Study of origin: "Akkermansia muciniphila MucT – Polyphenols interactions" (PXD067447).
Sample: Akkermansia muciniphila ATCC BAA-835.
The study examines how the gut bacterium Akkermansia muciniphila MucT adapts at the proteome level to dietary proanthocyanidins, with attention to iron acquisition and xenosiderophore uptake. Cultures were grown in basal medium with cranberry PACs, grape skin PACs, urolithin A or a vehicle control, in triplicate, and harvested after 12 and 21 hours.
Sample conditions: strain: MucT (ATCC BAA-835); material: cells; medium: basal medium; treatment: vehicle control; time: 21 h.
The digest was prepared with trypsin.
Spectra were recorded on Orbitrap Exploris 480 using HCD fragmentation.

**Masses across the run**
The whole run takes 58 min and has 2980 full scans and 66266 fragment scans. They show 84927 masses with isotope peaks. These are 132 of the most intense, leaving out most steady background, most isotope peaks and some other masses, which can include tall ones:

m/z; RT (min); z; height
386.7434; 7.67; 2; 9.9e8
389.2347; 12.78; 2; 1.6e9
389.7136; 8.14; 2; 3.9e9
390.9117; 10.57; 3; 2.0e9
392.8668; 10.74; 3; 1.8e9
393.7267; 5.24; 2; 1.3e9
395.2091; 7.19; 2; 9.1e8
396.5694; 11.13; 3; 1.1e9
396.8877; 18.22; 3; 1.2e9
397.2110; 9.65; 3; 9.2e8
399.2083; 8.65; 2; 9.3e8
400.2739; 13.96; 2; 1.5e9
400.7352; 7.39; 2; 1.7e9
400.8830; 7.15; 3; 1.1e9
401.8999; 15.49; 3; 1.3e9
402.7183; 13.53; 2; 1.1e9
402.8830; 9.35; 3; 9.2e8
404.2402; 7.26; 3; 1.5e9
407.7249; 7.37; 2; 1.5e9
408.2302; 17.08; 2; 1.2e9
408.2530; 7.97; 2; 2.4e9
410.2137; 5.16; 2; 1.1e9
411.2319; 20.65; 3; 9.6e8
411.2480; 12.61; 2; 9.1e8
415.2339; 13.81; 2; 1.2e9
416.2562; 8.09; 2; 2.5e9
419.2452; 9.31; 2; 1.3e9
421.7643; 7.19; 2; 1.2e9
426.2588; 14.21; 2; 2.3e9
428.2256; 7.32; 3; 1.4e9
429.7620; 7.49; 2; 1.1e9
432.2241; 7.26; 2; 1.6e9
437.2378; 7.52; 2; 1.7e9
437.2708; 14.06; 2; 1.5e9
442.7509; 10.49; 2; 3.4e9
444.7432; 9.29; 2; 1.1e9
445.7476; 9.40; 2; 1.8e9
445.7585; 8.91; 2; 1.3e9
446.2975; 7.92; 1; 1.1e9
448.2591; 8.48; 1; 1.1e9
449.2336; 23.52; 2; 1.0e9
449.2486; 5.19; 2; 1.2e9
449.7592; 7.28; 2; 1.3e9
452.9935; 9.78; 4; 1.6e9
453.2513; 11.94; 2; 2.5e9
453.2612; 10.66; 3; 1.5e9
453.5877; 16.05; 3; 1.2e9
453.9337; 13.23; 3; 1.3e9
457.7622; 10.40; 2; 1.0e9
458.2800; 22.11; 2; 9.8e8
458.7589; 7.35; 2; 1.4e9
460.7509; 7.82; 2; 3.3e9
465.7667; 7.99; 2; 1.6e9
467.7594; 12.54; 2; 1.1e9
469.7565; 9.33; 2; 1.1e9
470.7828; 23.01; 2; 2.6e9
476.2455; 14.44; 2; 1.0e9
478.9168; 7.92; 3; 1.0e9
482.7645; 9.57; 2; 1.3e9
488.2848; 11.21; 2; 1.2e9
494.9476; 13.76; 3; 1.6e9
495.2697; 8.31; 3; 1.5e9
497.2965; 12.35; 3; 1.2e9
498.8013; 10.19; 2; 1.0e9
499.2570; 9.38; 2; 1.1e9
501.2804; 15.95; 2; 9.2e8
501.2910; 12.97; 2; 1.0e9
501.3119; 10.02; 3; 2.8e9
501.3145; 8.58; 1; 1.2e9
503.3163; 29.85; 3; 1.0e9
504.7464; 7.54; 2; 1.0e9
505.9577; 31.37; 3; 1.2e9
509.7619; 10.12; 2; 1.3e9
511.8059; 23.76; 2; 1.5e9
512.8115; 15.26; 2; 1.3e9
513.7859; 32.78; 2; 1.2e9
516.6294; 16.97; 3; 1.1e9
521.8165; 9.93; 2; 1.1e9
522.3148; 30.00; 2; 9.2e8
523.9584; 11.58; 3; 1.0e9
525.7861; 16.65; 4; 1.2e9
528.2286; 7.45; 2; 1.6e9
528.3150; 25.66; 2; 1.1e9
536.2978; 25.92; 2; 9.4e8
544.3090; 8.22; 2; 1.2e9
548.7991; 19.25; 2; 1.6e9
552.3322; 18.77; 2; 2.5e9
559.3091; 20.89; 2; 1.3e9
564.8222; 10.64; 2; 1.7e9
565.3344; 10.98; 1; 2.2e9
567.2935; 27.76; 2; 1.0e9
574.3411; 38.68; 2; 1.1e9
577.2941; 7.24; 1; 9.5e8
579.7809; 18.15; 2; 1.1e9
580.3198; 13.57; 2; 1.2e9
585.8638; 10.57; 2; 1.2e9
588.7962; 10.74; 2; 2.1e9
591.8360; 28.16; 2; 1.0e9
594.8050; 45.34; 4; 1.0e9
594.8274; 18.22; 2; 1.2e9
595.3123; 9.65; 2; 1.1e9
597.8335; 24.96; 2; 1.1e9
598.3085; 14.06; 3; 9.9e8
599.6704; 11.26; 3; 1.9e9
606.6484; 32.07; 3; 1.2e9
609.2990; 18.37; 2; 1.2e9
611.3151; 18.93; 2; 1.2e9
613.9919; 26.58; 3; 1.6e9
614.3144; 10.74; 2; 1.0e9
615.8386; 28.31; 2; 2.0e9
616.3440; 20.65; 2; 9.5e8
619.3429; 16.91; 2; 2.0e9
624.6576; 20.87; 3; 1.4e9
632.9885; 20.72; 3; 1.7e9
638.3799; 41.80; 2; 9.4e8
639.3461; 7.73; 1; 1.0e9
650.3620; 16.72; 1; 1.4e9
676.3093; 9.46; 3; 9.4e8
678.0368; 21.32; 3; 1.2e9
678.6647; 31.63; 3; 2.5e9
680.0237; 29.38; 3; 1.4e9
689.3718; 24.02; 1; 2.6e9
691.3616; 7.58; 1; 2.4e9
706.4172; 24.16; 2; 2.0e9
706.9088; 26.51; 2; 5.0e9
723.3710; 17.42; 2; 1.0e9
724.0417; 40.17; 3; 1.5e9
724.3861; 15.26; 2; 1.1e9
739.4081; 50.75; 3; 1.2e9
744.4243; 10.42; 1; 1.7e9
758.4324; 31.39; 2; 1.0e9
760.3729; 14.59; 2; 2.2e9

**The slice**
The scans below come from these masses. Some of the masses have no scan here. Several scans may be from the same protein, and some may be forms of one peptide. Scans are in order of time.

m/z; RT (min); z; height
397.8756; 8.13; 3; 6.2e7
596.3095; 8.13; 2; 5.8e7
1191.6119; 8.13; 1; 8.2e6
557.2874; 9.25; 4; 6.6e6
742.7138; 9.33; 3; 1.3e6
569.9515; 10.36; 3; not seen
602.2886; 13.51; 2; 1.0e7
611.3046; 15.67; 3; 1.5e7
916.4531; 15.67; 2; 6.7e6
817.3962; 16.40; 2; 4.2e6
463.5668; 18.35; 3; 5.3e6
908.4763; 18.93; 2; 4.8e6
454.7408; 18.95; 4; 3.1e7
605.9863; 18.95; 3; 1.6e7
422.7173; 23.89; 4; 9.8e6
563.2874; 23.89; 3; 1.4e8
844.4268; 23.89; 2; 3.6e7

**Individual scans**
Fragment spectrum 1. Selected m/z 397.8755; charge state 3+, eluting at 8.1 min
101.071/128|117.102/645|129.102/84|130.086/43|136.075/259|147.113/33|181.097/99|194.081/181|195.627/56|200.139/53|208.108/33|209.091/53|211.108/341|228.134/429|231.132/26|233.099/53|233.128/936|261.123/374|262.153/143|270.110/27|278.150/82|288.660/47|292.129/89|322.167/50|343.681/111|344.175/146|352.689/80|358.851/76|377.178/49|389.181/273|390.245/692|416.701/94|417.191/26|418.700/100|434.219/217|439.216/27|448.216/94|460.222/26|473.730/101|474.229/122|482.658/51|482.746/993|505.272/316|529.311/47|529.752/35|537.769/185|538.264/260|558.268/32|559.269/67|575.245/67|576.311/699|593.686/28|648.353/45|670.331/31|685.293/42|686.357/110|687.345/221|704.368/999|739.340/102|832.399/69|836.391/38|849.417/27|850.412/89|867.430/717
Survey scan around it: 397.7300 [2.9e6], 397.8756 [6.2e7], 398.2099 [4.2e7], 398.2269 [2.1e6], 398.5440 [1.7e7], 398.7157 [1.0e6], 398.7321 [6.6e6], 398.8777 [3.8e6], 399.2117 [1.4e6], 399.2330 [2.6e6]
Interpreted peaks: 147.113 is y1, 390.245 is y3, 195.627 is y3(2+), 505.272 is y4, 576.311 is y5, 288.660 is y5(2+), 704.368 is y6, 352.689 is y6(2+), 867.430 is y7, 434.219 is y7(2+), 482.746 is y8(2+), 322.167 is y8(3+), 228.134 is b2, 687.345 is b6, 129.102 is y1-18, 130.086 is y1-17, 686.357 is y6-18, 343.681 is y6-18(2+), 344.175 is y6-17(2+), 849.417 is y7-18, 850.412 is y7-17, 474.229 is y8-17(2+), 537.769 is y9-18(2+), 538.264 is y9-17(2+), 211.108 is b2-17, 200.139 is a2, 233.128 is int. PY-28, 261.123 is int. PY, 292.129 is int. YQ, 389.181 is int. QPY, 460.222 is int. PYQA, 575.245 is int. PYQAD, 101.071 is immonium Q, 136.075 is immonium Y
Suggested sequence: VQPYQADSRK, probability 0.99
Protein: Peptidase M16 domain protein (Amuc_0576, B2UPD6)

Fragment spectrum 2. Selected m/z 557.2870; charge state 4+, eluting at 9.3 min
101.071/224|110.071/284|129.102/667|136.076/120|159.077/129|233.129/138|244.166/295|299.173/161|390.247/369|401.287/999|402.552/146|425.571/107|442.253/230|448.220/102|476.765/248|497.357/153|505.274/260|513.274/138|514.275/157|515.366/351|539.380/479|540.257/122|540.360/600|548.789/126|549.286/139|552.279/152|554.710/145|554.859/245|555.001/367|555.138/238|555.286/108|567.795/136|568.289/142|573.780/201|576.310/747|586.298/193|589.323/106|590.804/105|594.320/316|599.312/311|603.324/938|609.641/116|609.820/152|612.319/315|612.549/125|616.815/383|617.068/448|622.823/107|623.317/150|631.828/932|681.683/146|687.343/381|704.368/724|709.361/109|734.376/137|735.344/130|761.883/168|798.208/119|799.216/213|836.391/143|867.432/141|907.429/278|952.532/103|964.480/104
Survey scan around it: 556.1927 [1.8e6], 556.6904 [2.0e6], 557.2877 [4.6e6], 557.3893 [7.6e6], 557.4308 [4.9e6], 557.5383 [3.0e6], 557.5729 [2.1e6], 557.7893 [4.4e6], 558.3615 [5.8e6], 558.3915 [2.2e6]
Relative to scan 1, this peptide measures about 1034.51 Da heavier. The peaks in common include scan 1's y3, y4, y5, y6 and y7.
Interpreted peaks: 390.247 is y3, 505.274 is y4, 576.310 is y5, 704.368 is y6, 867.432 is y7, 964.480 is y8, 735.344 is b6, 836.391 is b7, 907.429 is b8, 567.795 is b10(2+), 631.828 is b11(2+), 761.883 is b13(2+), 129.102 is y1-18, 687.343 is y6-17, 622.823 is b11-18(2+), 623.317 is b11-17(2+), 101.071 is immonium Q, 136.076 is immonium Y
Suggested sequence: AYRESQTAKVQPYQADSRK, probability 0.99
Protein: Peptidase M16 domain protein (Amuc_0576, B2UPD6)

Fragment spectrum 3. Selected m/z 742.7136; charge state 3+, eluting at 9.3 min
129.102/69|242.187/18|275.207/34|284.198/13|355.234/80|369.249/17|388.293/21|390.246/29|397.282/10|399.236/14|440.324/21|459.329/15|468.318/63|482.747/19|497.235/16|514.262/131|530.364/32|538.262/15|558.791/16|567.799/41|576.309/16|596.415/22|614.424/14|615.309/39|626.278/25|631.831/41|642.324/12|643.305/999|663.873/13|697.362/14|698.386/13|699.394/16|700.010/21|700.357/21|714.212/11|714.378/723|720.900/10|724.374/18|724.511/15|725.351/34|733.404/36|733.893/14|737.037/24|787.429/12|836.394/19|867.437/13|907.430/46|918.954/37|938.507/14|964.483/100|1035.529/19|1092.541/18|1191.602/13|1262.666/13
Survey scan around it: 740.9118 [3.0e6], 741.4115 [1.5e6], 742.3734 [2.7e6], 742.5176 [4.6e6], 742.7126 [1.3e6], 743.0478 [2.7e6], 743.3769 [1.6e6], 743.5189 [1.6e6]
The same neutral mass as scan 2, at another charge and at about the same time. The peaks in common include scan 2's b7, b8, b10(2+), b11(2+), y3, y5, y7 and y8.
Interpreted peaks: 390.246 is y3, 576.309 is y5, 867.437 is y7, 964.483 is y8, 482.747 is y8(2+), 1092.541 is y9, 1191.602 is y10, 836.394 is b7, 907.430 is b8, 1035.529 is b9, 567.799 is b10(2+), 1262.666 is b11, 631.831 is b11(2+), 918.954 is b16(2+), 129.102 is y1-18, 538.262 is y9-17(2+), 558.791 is b10-18(2+), 737.037 is precursor-17(3+)
Suggested sequence: AYRESQTAKVQPYQADSRK, probability 0.90
Protein: Peptidase M16 domain protein (Amuc_0576, B2UPD6)

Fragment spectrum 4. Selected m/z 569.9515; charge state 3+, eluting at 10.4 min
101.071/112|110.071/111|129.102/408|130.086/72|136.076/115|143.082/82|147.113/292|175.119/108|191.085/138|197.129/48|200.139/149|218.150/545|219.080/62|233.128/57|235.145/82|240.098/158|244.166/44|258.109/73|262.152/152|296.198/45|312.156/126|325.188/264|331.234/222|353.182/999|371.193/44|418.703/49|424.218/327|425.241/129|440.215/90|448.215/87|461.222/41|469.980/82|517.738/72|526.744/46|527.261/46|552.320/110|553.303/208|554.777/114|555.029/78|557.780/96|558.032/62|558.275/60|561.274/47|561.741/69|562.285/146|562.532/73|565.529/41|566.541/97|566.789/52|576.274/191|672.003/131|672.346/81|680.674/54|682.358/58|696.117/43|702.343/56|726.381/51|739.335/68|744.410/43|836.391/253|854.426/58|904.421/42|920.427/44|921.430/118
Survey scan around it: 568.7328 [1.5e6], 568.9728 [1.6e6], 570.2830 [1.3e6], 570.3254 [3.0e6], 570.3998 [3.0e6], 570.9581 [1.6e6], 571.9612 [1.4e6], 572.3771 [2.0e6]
Interpreted peaks: 175.119 is y1, 262.152 is y2, 448.215 is y4, 576.274 is y5, 739.335 is y6, 836.391 is y7, 418.703 is y7(2+), 682.358 is y12(2+), 566.789 is b10(2+), 726.381 is b7-18, 854.426 is b8-18, 557.780 is b10-18(2+), 558.275 is b10-17(2+), 101.071 is immonium Q, 136.076 is immonium Y
Suggested sequence: ESQTAKVQPYQADSR, probability 0.95
Protein: Peptidase M16 domain protein (Amuc_0576, B2UPD6)

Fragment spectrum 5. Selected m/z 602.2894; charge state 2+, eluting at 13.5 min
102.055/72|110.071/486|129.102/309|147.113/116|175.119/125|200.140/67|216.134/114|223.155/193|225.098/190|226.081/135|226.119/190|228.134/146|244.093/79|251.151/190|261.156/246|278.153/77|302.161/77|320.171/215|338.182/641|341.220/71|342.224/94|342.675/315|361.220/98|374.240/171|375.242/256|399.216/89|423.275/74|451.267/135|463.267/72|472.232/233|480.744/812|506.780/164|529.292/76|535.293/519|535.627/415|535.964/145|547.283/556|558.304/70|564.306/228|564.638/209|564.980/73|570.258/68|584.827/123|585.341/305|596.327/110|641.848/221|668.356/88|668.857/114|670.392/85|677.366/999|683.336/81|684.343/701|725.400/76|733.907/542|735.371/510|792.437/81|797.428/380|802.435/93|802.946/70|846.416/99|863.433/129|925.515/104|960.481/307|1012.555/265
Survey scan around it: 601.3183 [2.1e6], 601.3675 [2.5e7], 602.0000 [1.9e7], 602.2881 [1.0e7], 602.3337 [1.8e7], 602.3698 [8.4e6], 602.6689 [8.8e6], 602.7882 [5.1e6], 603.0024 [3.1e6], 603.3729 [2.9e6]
Interpreted peaks: 147.113 is y1, 278.153 is y2, 735.371 is y7, 863.433 is y8, 960.481 is y9, 480.744 is y9(2+), 244.093 is b2, 129.102 is y1-18, 472.232 is y9-17(2+), 226.081 is b2-18, 102.055 is a1
Suggested sequence: ENPQGSAEIMK, probability 0.99
Protein: Peptidase M16 domain protein (Amuc_0576, B2UPD6)
Looks chimeric with: LSHIANGVSKLHGEVSR [z=3] - 175.119 is y1, 338.182 is b3, 361.220 is y3, 451.267 is b4, 547.283 is y5, 684.343 is y6, 792.437 is b8, 797.428 is y7, 1012.555 is y9

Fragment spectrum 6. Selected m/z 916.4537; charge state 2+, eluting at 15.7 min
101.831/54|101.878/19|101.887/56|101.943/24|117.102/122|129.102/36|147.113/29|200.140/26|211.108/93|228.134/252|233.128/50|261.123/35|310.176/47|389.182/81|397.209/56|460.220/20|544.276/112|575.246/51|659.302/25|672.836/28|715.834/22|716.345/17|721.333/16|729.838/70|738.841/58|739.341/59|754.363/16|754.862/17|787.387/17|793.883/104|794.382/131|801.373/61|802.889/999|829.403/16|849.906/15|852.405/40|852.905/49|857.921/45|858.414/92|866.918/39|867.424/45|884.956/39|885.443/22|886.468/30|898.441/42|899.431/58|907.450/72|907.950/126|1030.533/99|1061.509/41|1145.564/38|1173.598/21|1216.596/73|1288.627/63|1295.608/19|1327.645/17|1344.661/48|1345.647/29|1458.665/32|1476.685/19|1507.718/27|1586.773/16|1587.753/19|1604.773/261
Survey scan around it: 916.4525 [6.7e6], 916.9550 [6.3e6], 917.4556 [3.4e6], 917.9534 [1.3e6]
Against scan 1, this peptide measures about 640.29 Da heavier. Shared peaks include scan 1's b2 and y1. Moved by the same mass, divided by the ion's charge: that scan's y3 to 1030.533 (y8 here), y4 to 1145.564 (y9 here), y5 to 1216.596 (y10 here), y6 to 1344.661 (y11 here), y6(2+) to 672.836 (y11(2+) here).
Interpreted peaks: 147.113 is y1, 310.176 is y2, 397.209 is y3, 544.276 is y4, 659.302 is y5, 1030.533 is y8, 1145.564 is y9, 1216.596 is y10, 1344.661 is y11, 672.836 is y11(2+), 1507.718 is y12, 754.363 is y12(2+), 1604.773 is y13, 802.889 is y13(2+), 866.918 is y14(2+), 228.134 is b2, 1173.598 is b10, 1288.627 is b11, 129.102 is y1-18, 1586.773 is y13-18, 1587.753 is y13-17, 793.883 is y13-18(2+), 794.382 is y13-17(2+), 857.921 is y14-18(2+), 211.108 is b2-17, 200.140 is a2, 907.450 is precursor-18(2+), 233.128 is int. PY-28, 261.123 is int. PY, 389.182 is int. QPY, 460.220 is int. PYQA, 575.246 is int. PYQAD, 754.862 is y12(2+) M+1, 867.424 is y14(2+) M+1, 907.950 is precursor-18(2+) M+1
Suggested sequence: VQPYQADSRKDFSYK, probability 0.99
Protein: Peptidase M16 domain protein (Amuc_0576, B2UPD6)

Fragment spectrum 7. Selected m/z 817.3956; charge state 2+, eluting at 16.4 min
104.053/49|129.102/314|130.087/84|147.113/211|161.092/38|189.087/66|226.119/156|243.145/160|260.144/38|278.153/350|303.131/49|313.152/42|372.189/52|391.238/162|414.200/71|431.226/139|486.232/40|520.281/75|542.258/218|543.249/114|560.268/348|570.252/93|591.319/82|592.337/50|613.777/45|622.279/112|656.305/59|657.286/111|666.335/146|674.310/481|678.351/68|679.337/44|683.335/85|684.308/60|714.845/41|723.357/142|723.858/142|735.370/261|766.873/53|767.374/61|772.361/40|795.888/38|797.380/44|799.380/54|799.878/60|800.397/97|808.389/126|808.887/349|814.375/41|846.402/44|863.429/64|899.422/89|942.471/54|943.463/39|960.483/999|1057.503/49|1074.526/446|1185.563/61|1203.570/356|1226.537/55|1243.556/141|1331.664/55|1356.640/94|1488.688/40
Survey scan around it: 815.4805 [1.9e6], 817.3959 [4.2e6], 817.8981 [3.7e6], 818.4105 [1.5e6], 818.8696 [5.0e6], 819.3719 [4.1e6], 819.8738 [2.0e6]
Relative to scan 5, this peptide measures about 430.21 Da heavier. The peaks in common include that scan's y1, y2, y7, y8 and y9. Moved by the same mass: scan 5's b2 to 674.310 (b6 here).
Interpreted peaks: 147.113 is y1, 278.153 is y2, 391.238 is y3, 520.281 is y4, 591.319 is y5, 678.351 is y6, 735.370 is y7, 863.429 is y8, 960.483 is y9, 1074.526 is y10, 1203.570 is y11, 1331.664 is y12, 666.335 is y12(2+), 723.357 is y13(2+), 766.873 is y14(2+), 189.087 is b2, 303.131 is b3, 431.226 is b4, 560.268 is b5, 674.310 is b6, 899.422 is b8, 1243.556 is b12, 622.279 is b12(2+), 1356.640 is b13, 129.102 is y1-18, 130.087 is y1-17, 260.144 is y2-18, 846.402 is y8-17, 942.471 is y9-18, 943.463 is y9-17, 1057.503 is y10-17, 1185.563 is y11-18, 714.845 is y13-17(2+), 414.200 is b4-17, 542.258 is b5-18, 656.305 is b6-18, 657.286 is b6-17, 1226.537 is b12-17, 161.092 is a2, 808.389 is precursor-18(2+), 808.887 is precursor-17(2+), 226.119 is int. PQ, 243.145 is int. NK, 372.189 is int. NKE, 486.232 is int. NKEN, 570.252 is int. PQGSAE, 104.053 is immonium M, 723.858 is y13(2+) M+1, 767.374 is y14(2+) M+1
Suggested sequence: TSNKENPQGSAEIMK, probability 0.99
Protein: Peptidase M16 domain protein (Amuc_0576, B2UPD6)

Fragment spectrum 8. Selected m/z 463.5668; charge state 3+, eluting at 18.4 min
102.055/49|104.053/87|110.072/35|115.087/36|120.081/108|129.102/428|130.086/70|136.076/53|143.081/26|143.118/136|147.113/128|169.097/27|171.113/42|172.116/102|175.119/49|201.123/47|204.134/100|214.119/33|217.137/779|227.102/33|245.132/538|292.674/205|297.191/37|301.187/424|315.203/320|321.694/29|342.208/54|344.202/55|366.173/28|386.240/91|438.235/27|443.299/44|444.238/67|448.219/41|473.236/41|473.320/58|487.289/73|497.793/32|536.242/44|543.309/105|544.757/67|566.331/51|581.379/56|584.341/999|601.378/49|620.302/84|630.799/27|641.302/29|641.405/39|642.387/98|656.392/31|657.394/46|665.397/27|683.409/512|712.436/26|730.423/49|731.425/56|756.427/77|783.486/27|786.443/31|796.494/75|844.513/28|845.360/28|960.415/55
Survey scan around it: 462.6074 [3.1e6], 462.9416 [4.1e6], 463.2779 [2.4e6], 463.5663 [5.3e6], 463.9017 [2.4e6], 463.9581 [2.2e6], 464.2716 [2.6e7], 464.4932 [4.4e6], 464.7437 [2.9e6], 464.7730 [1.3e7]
Interpreted peaks: 147.113 is y1, 204.134 is y2, 301.187 is y3, 473.236 is y5, 620.302 is y6, 630.799 is y11(2+), 544.757 is b9(2+), 129.102 is y1-18, 130.086 is y1-17, 227.102 is b2-17, 536.242 is b9-17(2+), 120.081 is immonium F, 136.076 is immonium Y
Suggested sequence: KDFSYKFGDPGK, probability 0.99
Protein: Peptidase M16 domain protein (Amuc_0576, B2UPD6)
Looks chimeric with: MIVPTAPAK [z=2] - 245.132 is b2, 315.203 is y3, 344.202 is b3, 386.240 is y4, 487.289 is y5, 584.341 is y6, 683.409 is y7, 796.494 is y8

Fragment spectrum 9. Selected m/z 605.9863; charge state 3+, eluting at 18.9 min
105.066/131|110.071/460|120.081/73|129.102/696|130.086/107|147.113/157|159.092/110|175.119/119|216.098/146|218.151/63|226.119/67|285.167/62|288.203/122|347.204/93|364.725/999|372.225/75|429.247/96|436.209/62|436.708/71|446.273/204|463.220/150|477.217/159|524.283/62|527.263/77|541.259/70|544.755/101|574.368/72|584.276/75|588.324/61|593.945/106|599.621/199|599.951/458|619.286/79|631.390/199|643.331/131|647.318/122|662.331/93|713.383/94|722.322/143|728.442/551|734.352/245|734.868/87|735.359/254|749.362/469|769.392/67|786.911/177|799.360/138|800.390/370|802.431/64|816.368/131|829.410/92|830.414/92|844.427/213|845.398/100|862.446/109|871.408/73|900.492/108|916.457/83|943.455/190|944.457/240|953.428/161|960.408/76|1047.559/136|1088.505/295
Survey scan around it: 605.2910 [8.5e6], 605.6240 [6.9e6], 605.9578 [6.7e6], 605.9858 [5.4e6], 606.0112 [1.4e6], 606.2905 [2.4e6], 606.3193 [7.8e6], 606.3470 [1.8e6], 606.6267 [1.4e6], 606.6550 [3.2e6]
Relative to scan 8, this peptide measures about 427.26 Da heavier. Shared peaks include that scan's b9(2+). Shifted by that mass: scan 8's y1 to 574.368 (y5 here), y2 to 631.390 (y6 here), y3 to 728.442 (y7 here), y5 to 900.492 (y9 here), y6 to 1047.559 (y10 here).
Interpreted peaks: 175.119 is y1, 347.204 is y3, 446.273 is y4, 574.368 is y5, 631.390 is y6, 728.442 is y7, 364.725 is y7(2+), 900.492 is y9, 1047.559 is y10, 524.283 is y10(2+), 713.383 is y13(2+), 786.911 is y14(2+), 844.427 is y15(2+), 769.392 is b6, 916.457 is b7, 1088.505 is b9, 544.755 is b9(2+), 429.247 is y4-17, 226.119 is b2-18, 584.276 is b10-18(2+), 120.081 is immonium F
Suggested sequence: KDFSYKFGDPGKVTAR, probability 0.99
Protein: Peptidase M16 domain protein (Amuc_0576, B2UPD6)
Looks chimeric with: RQPFGGWNHSSMGPGAK [z=3] - 147.113 is y1, 218.151 is y2, 285.167 is b2, 372.225 is y4, 643.331 is b6, 647.318 is y7, 734.352 is y8, 829.410 is b7, 871.408 is y9, 943.455 is b8

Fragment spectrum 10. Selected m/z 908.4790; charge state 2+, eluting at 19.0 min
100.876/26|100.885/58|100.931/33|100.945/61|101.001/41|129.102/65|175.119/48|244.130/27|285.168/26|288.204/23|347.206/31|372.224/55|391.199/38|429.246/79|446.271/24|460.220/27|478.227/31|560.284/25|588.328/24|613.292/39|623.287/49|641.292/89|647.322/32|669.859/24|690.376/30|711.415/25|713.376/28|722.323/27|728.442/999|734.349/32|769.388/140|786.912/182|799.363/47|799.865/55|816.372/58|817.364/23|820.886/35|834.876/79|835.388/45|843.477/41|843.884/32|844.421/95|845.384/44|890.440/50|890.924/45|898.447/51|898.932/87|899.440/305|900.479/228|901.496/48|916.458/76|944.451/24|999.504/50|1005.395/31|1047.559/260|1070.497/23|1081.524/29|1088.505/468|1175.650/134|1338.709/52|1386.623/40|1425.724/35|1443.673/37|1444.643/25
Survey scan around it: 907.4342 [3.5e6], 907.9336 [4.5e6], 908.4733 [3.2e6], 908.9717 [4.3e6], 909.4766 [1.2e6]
The same neutral mass as scan 9, in a different charge state and at about the same time. Shared peaks include scan 9's y3, y4, y7, y9, y10, y13(2+), y14(2+) and y15(2+).
Interpreted peaks: 175.119 is y1, 347.206 is y3, 446.271 is y4, 728.442 is y7, 843.477 is y8, 900.479 is y9, 1047.559 is y10, 1175.650 is y11, 588.328 is y11(2+), 1338.709 is y12, 669.859 is y12(2+), 1425.724 is y13, 713.376 is y13(2+), 786.912 is y14(2+), 844.421 is y15(2+), 244.130 is b2, 391.199 is b3, 478.227 is b4, 641.292 is b5, 769.388 is b6, 916.458 is b7, 1088.505 is b9, 429.246 is y4-17, 711.415 is y7-17, 460.220 is b4-18, 623.287 is b5-18, 898.447 is b7-18, 899.440 is b7-17, 1070.497 is b9-18
Suggested sequence: KDFSYKFGDPGKVTAR, probability 0.99
Protein: Peptidase M16 domain protein (Amuc_0576, B2UPD6)
Looks chimeric with: RQPFGGWNHSSMGPGAK [z=2] - 285.168 is b2, 372.224 is y4, 560.284 is y6, 647.322 is y7, 734.349 is y8

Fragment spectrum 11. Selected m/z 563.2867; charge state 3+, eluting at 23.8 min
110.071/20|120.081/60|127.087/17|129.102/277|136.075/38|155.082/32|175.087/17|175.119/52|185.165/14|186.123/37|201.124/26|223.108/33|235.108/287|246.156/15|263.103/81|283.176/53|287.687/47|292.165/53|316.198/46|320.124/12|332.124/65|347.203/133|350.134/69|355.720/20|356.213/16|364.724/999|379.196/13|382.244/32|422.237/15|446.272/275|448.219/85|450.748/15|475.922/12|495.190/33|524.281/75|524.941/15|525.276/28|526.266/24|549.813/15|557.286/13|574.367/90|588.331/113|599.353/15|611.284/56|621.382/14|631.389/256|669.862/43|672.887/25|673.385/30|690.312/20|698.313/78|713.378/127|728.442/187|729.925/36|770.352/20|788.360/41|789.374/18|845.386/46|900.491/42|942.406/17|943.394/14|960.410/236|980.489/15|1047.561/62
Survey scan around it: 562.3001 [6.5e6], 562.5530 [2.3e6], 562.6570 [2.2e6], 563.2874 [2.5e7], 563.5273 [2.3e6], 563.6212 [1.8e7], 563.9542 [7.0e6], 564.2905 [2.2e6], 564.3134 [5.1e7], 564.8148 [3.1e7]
Relative to scan 9, this peptide measures about 128.10 Da lighter. Recurring here: scan 9's y5, y6, y7, y7(2+), y9, y10, y10(2+) and y13(2+). Shifted by that mass: scan 9's b7 to 788.360 (b6 here), b9 to 960.410 (b8 here).
Interpreted peaks: 175.119 is y1, 246.156 is y2, 347.203 is y3, 446.272 is y4, 574.367 is y5, 287.687 is y5(2+), 631.389 is y6, 316.198 is y6(2+), 728.442 is y7, 364.724 is y7(2+), 422.237 is y8(2+), 900.491 is y9, 450.748 is y9(2+), 1047.561 is y10, 524.281 is y10(2+), 588.331 is y11(2+), 669.862 is y12(2+), 713.378 is y13(2+), 475.922 is y13(3+), 524.941 is y14(3+), 263.103 is b2, 350.134 is b3, 788.360 is b6, 845.386 is b7, 960.410 is b8, 355.720 is y7-18(2+), 356.213 is y7-17(2+), 332.124 is b3-18, 495.190 is b4-18, 770.352 is b6-18, 942.406 is b8-18, 235.108 is a2, 557.286 is precursor-18(3+), 127.087 is int. PG-28, 155.082 is int. PG, 186.123 is int. GK, 201.124 is int. VT, 283.176 is int. PGK, 292.165 is int. YK, 320.124 is int. FGD, 379.196 is int. SYK, 382.244 is int. PGKV, 448.219 is int. KFGD, 526.266 is int. FSYK, 120.081 is immonium F, 136.075 is immonium Y, 525.276 is y14(3+) M+1
Suggested sequence: DFSYKFGDPGKVTAR, probability 0.99
Protein: Peptidase M16 domain protein (Amuc_0576, B2UPD6)

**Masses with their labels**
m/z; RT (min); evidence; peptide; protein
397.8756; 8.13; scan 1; VQPYQADSRK; Peptidase M16 domain protein (B2UPD6)
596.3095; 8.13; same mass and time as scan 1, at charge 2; VQPYQADSRK; Peptidase M16 domain protein (B2UPD6)
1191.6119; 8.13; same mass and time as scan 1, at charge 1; VQPYQADSRK; Peptidase M16 domain protein (B2UPD6)
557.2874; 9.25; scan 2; AYRESQTAKVQPYQADSRK; Peptidase M16 domain protein (B2UPD6)
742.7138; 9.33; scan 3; AYRESQTAKVQPYQADSRK; Peptidase M16 domain protein (B2UPD6)
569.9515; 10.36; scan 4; ESQTAKVQPYQADSR; Peptidase M16 domain protein (B2UPD6)
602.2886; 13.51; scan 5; ENPQGSAEIMK; Peptidase M16 domain protein (B2UPD6)
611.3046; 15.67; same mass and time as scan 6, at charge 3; VQPYQADSRKDFSYK; Peptidase M16 domain protein (B2UPD6)
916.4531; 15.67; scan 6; VQPYQADSRKDFSYK; Peptidase M16 domain protein (B2UPD6)
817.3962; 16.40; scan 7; TSNKENPQGSAEIMK; Peptidase M16 domain protein (B2UPD6)
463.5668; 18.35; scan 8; KDFSYKFGDPGK; Peptidase M16 domain protein (B2UPD6)
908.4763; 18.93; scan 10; KDFSYKFGDPGKVTAR; Peptidase M16 domain protein (B2UPD6)
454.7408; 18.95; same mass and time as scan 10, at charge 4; KDFSYKFGDPGKVTAR; Peptidase M16 domain protein (B2UPD6)
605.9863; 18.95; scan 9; KDFSYKFGDPGKVTAR; Peptidase M16 domain protein (B2UPD6)
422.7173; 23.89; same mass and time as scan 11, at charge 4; DFSYKFGDPGKVTAR; Peptidase M16 domain protein (B2UPD6)
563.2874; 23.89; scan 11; DFSYKFGDPGKVTAR; Peptidase M16 domain protein (B2UPD6)
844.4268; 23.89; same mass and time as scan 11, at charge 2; DFSYKFGDPGKVTAR; Peptidase M16 domain protein (B2UPD6)

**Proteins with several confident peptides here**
- Scans 1, 2, 3, 4, 5, 6, 7, 8, 9, 10 and 11: 9 peptides of Peptidase M16 domain protein (Amuc_0576, B2UPD6). These scans cover residues 441-489 of its 1442 residues.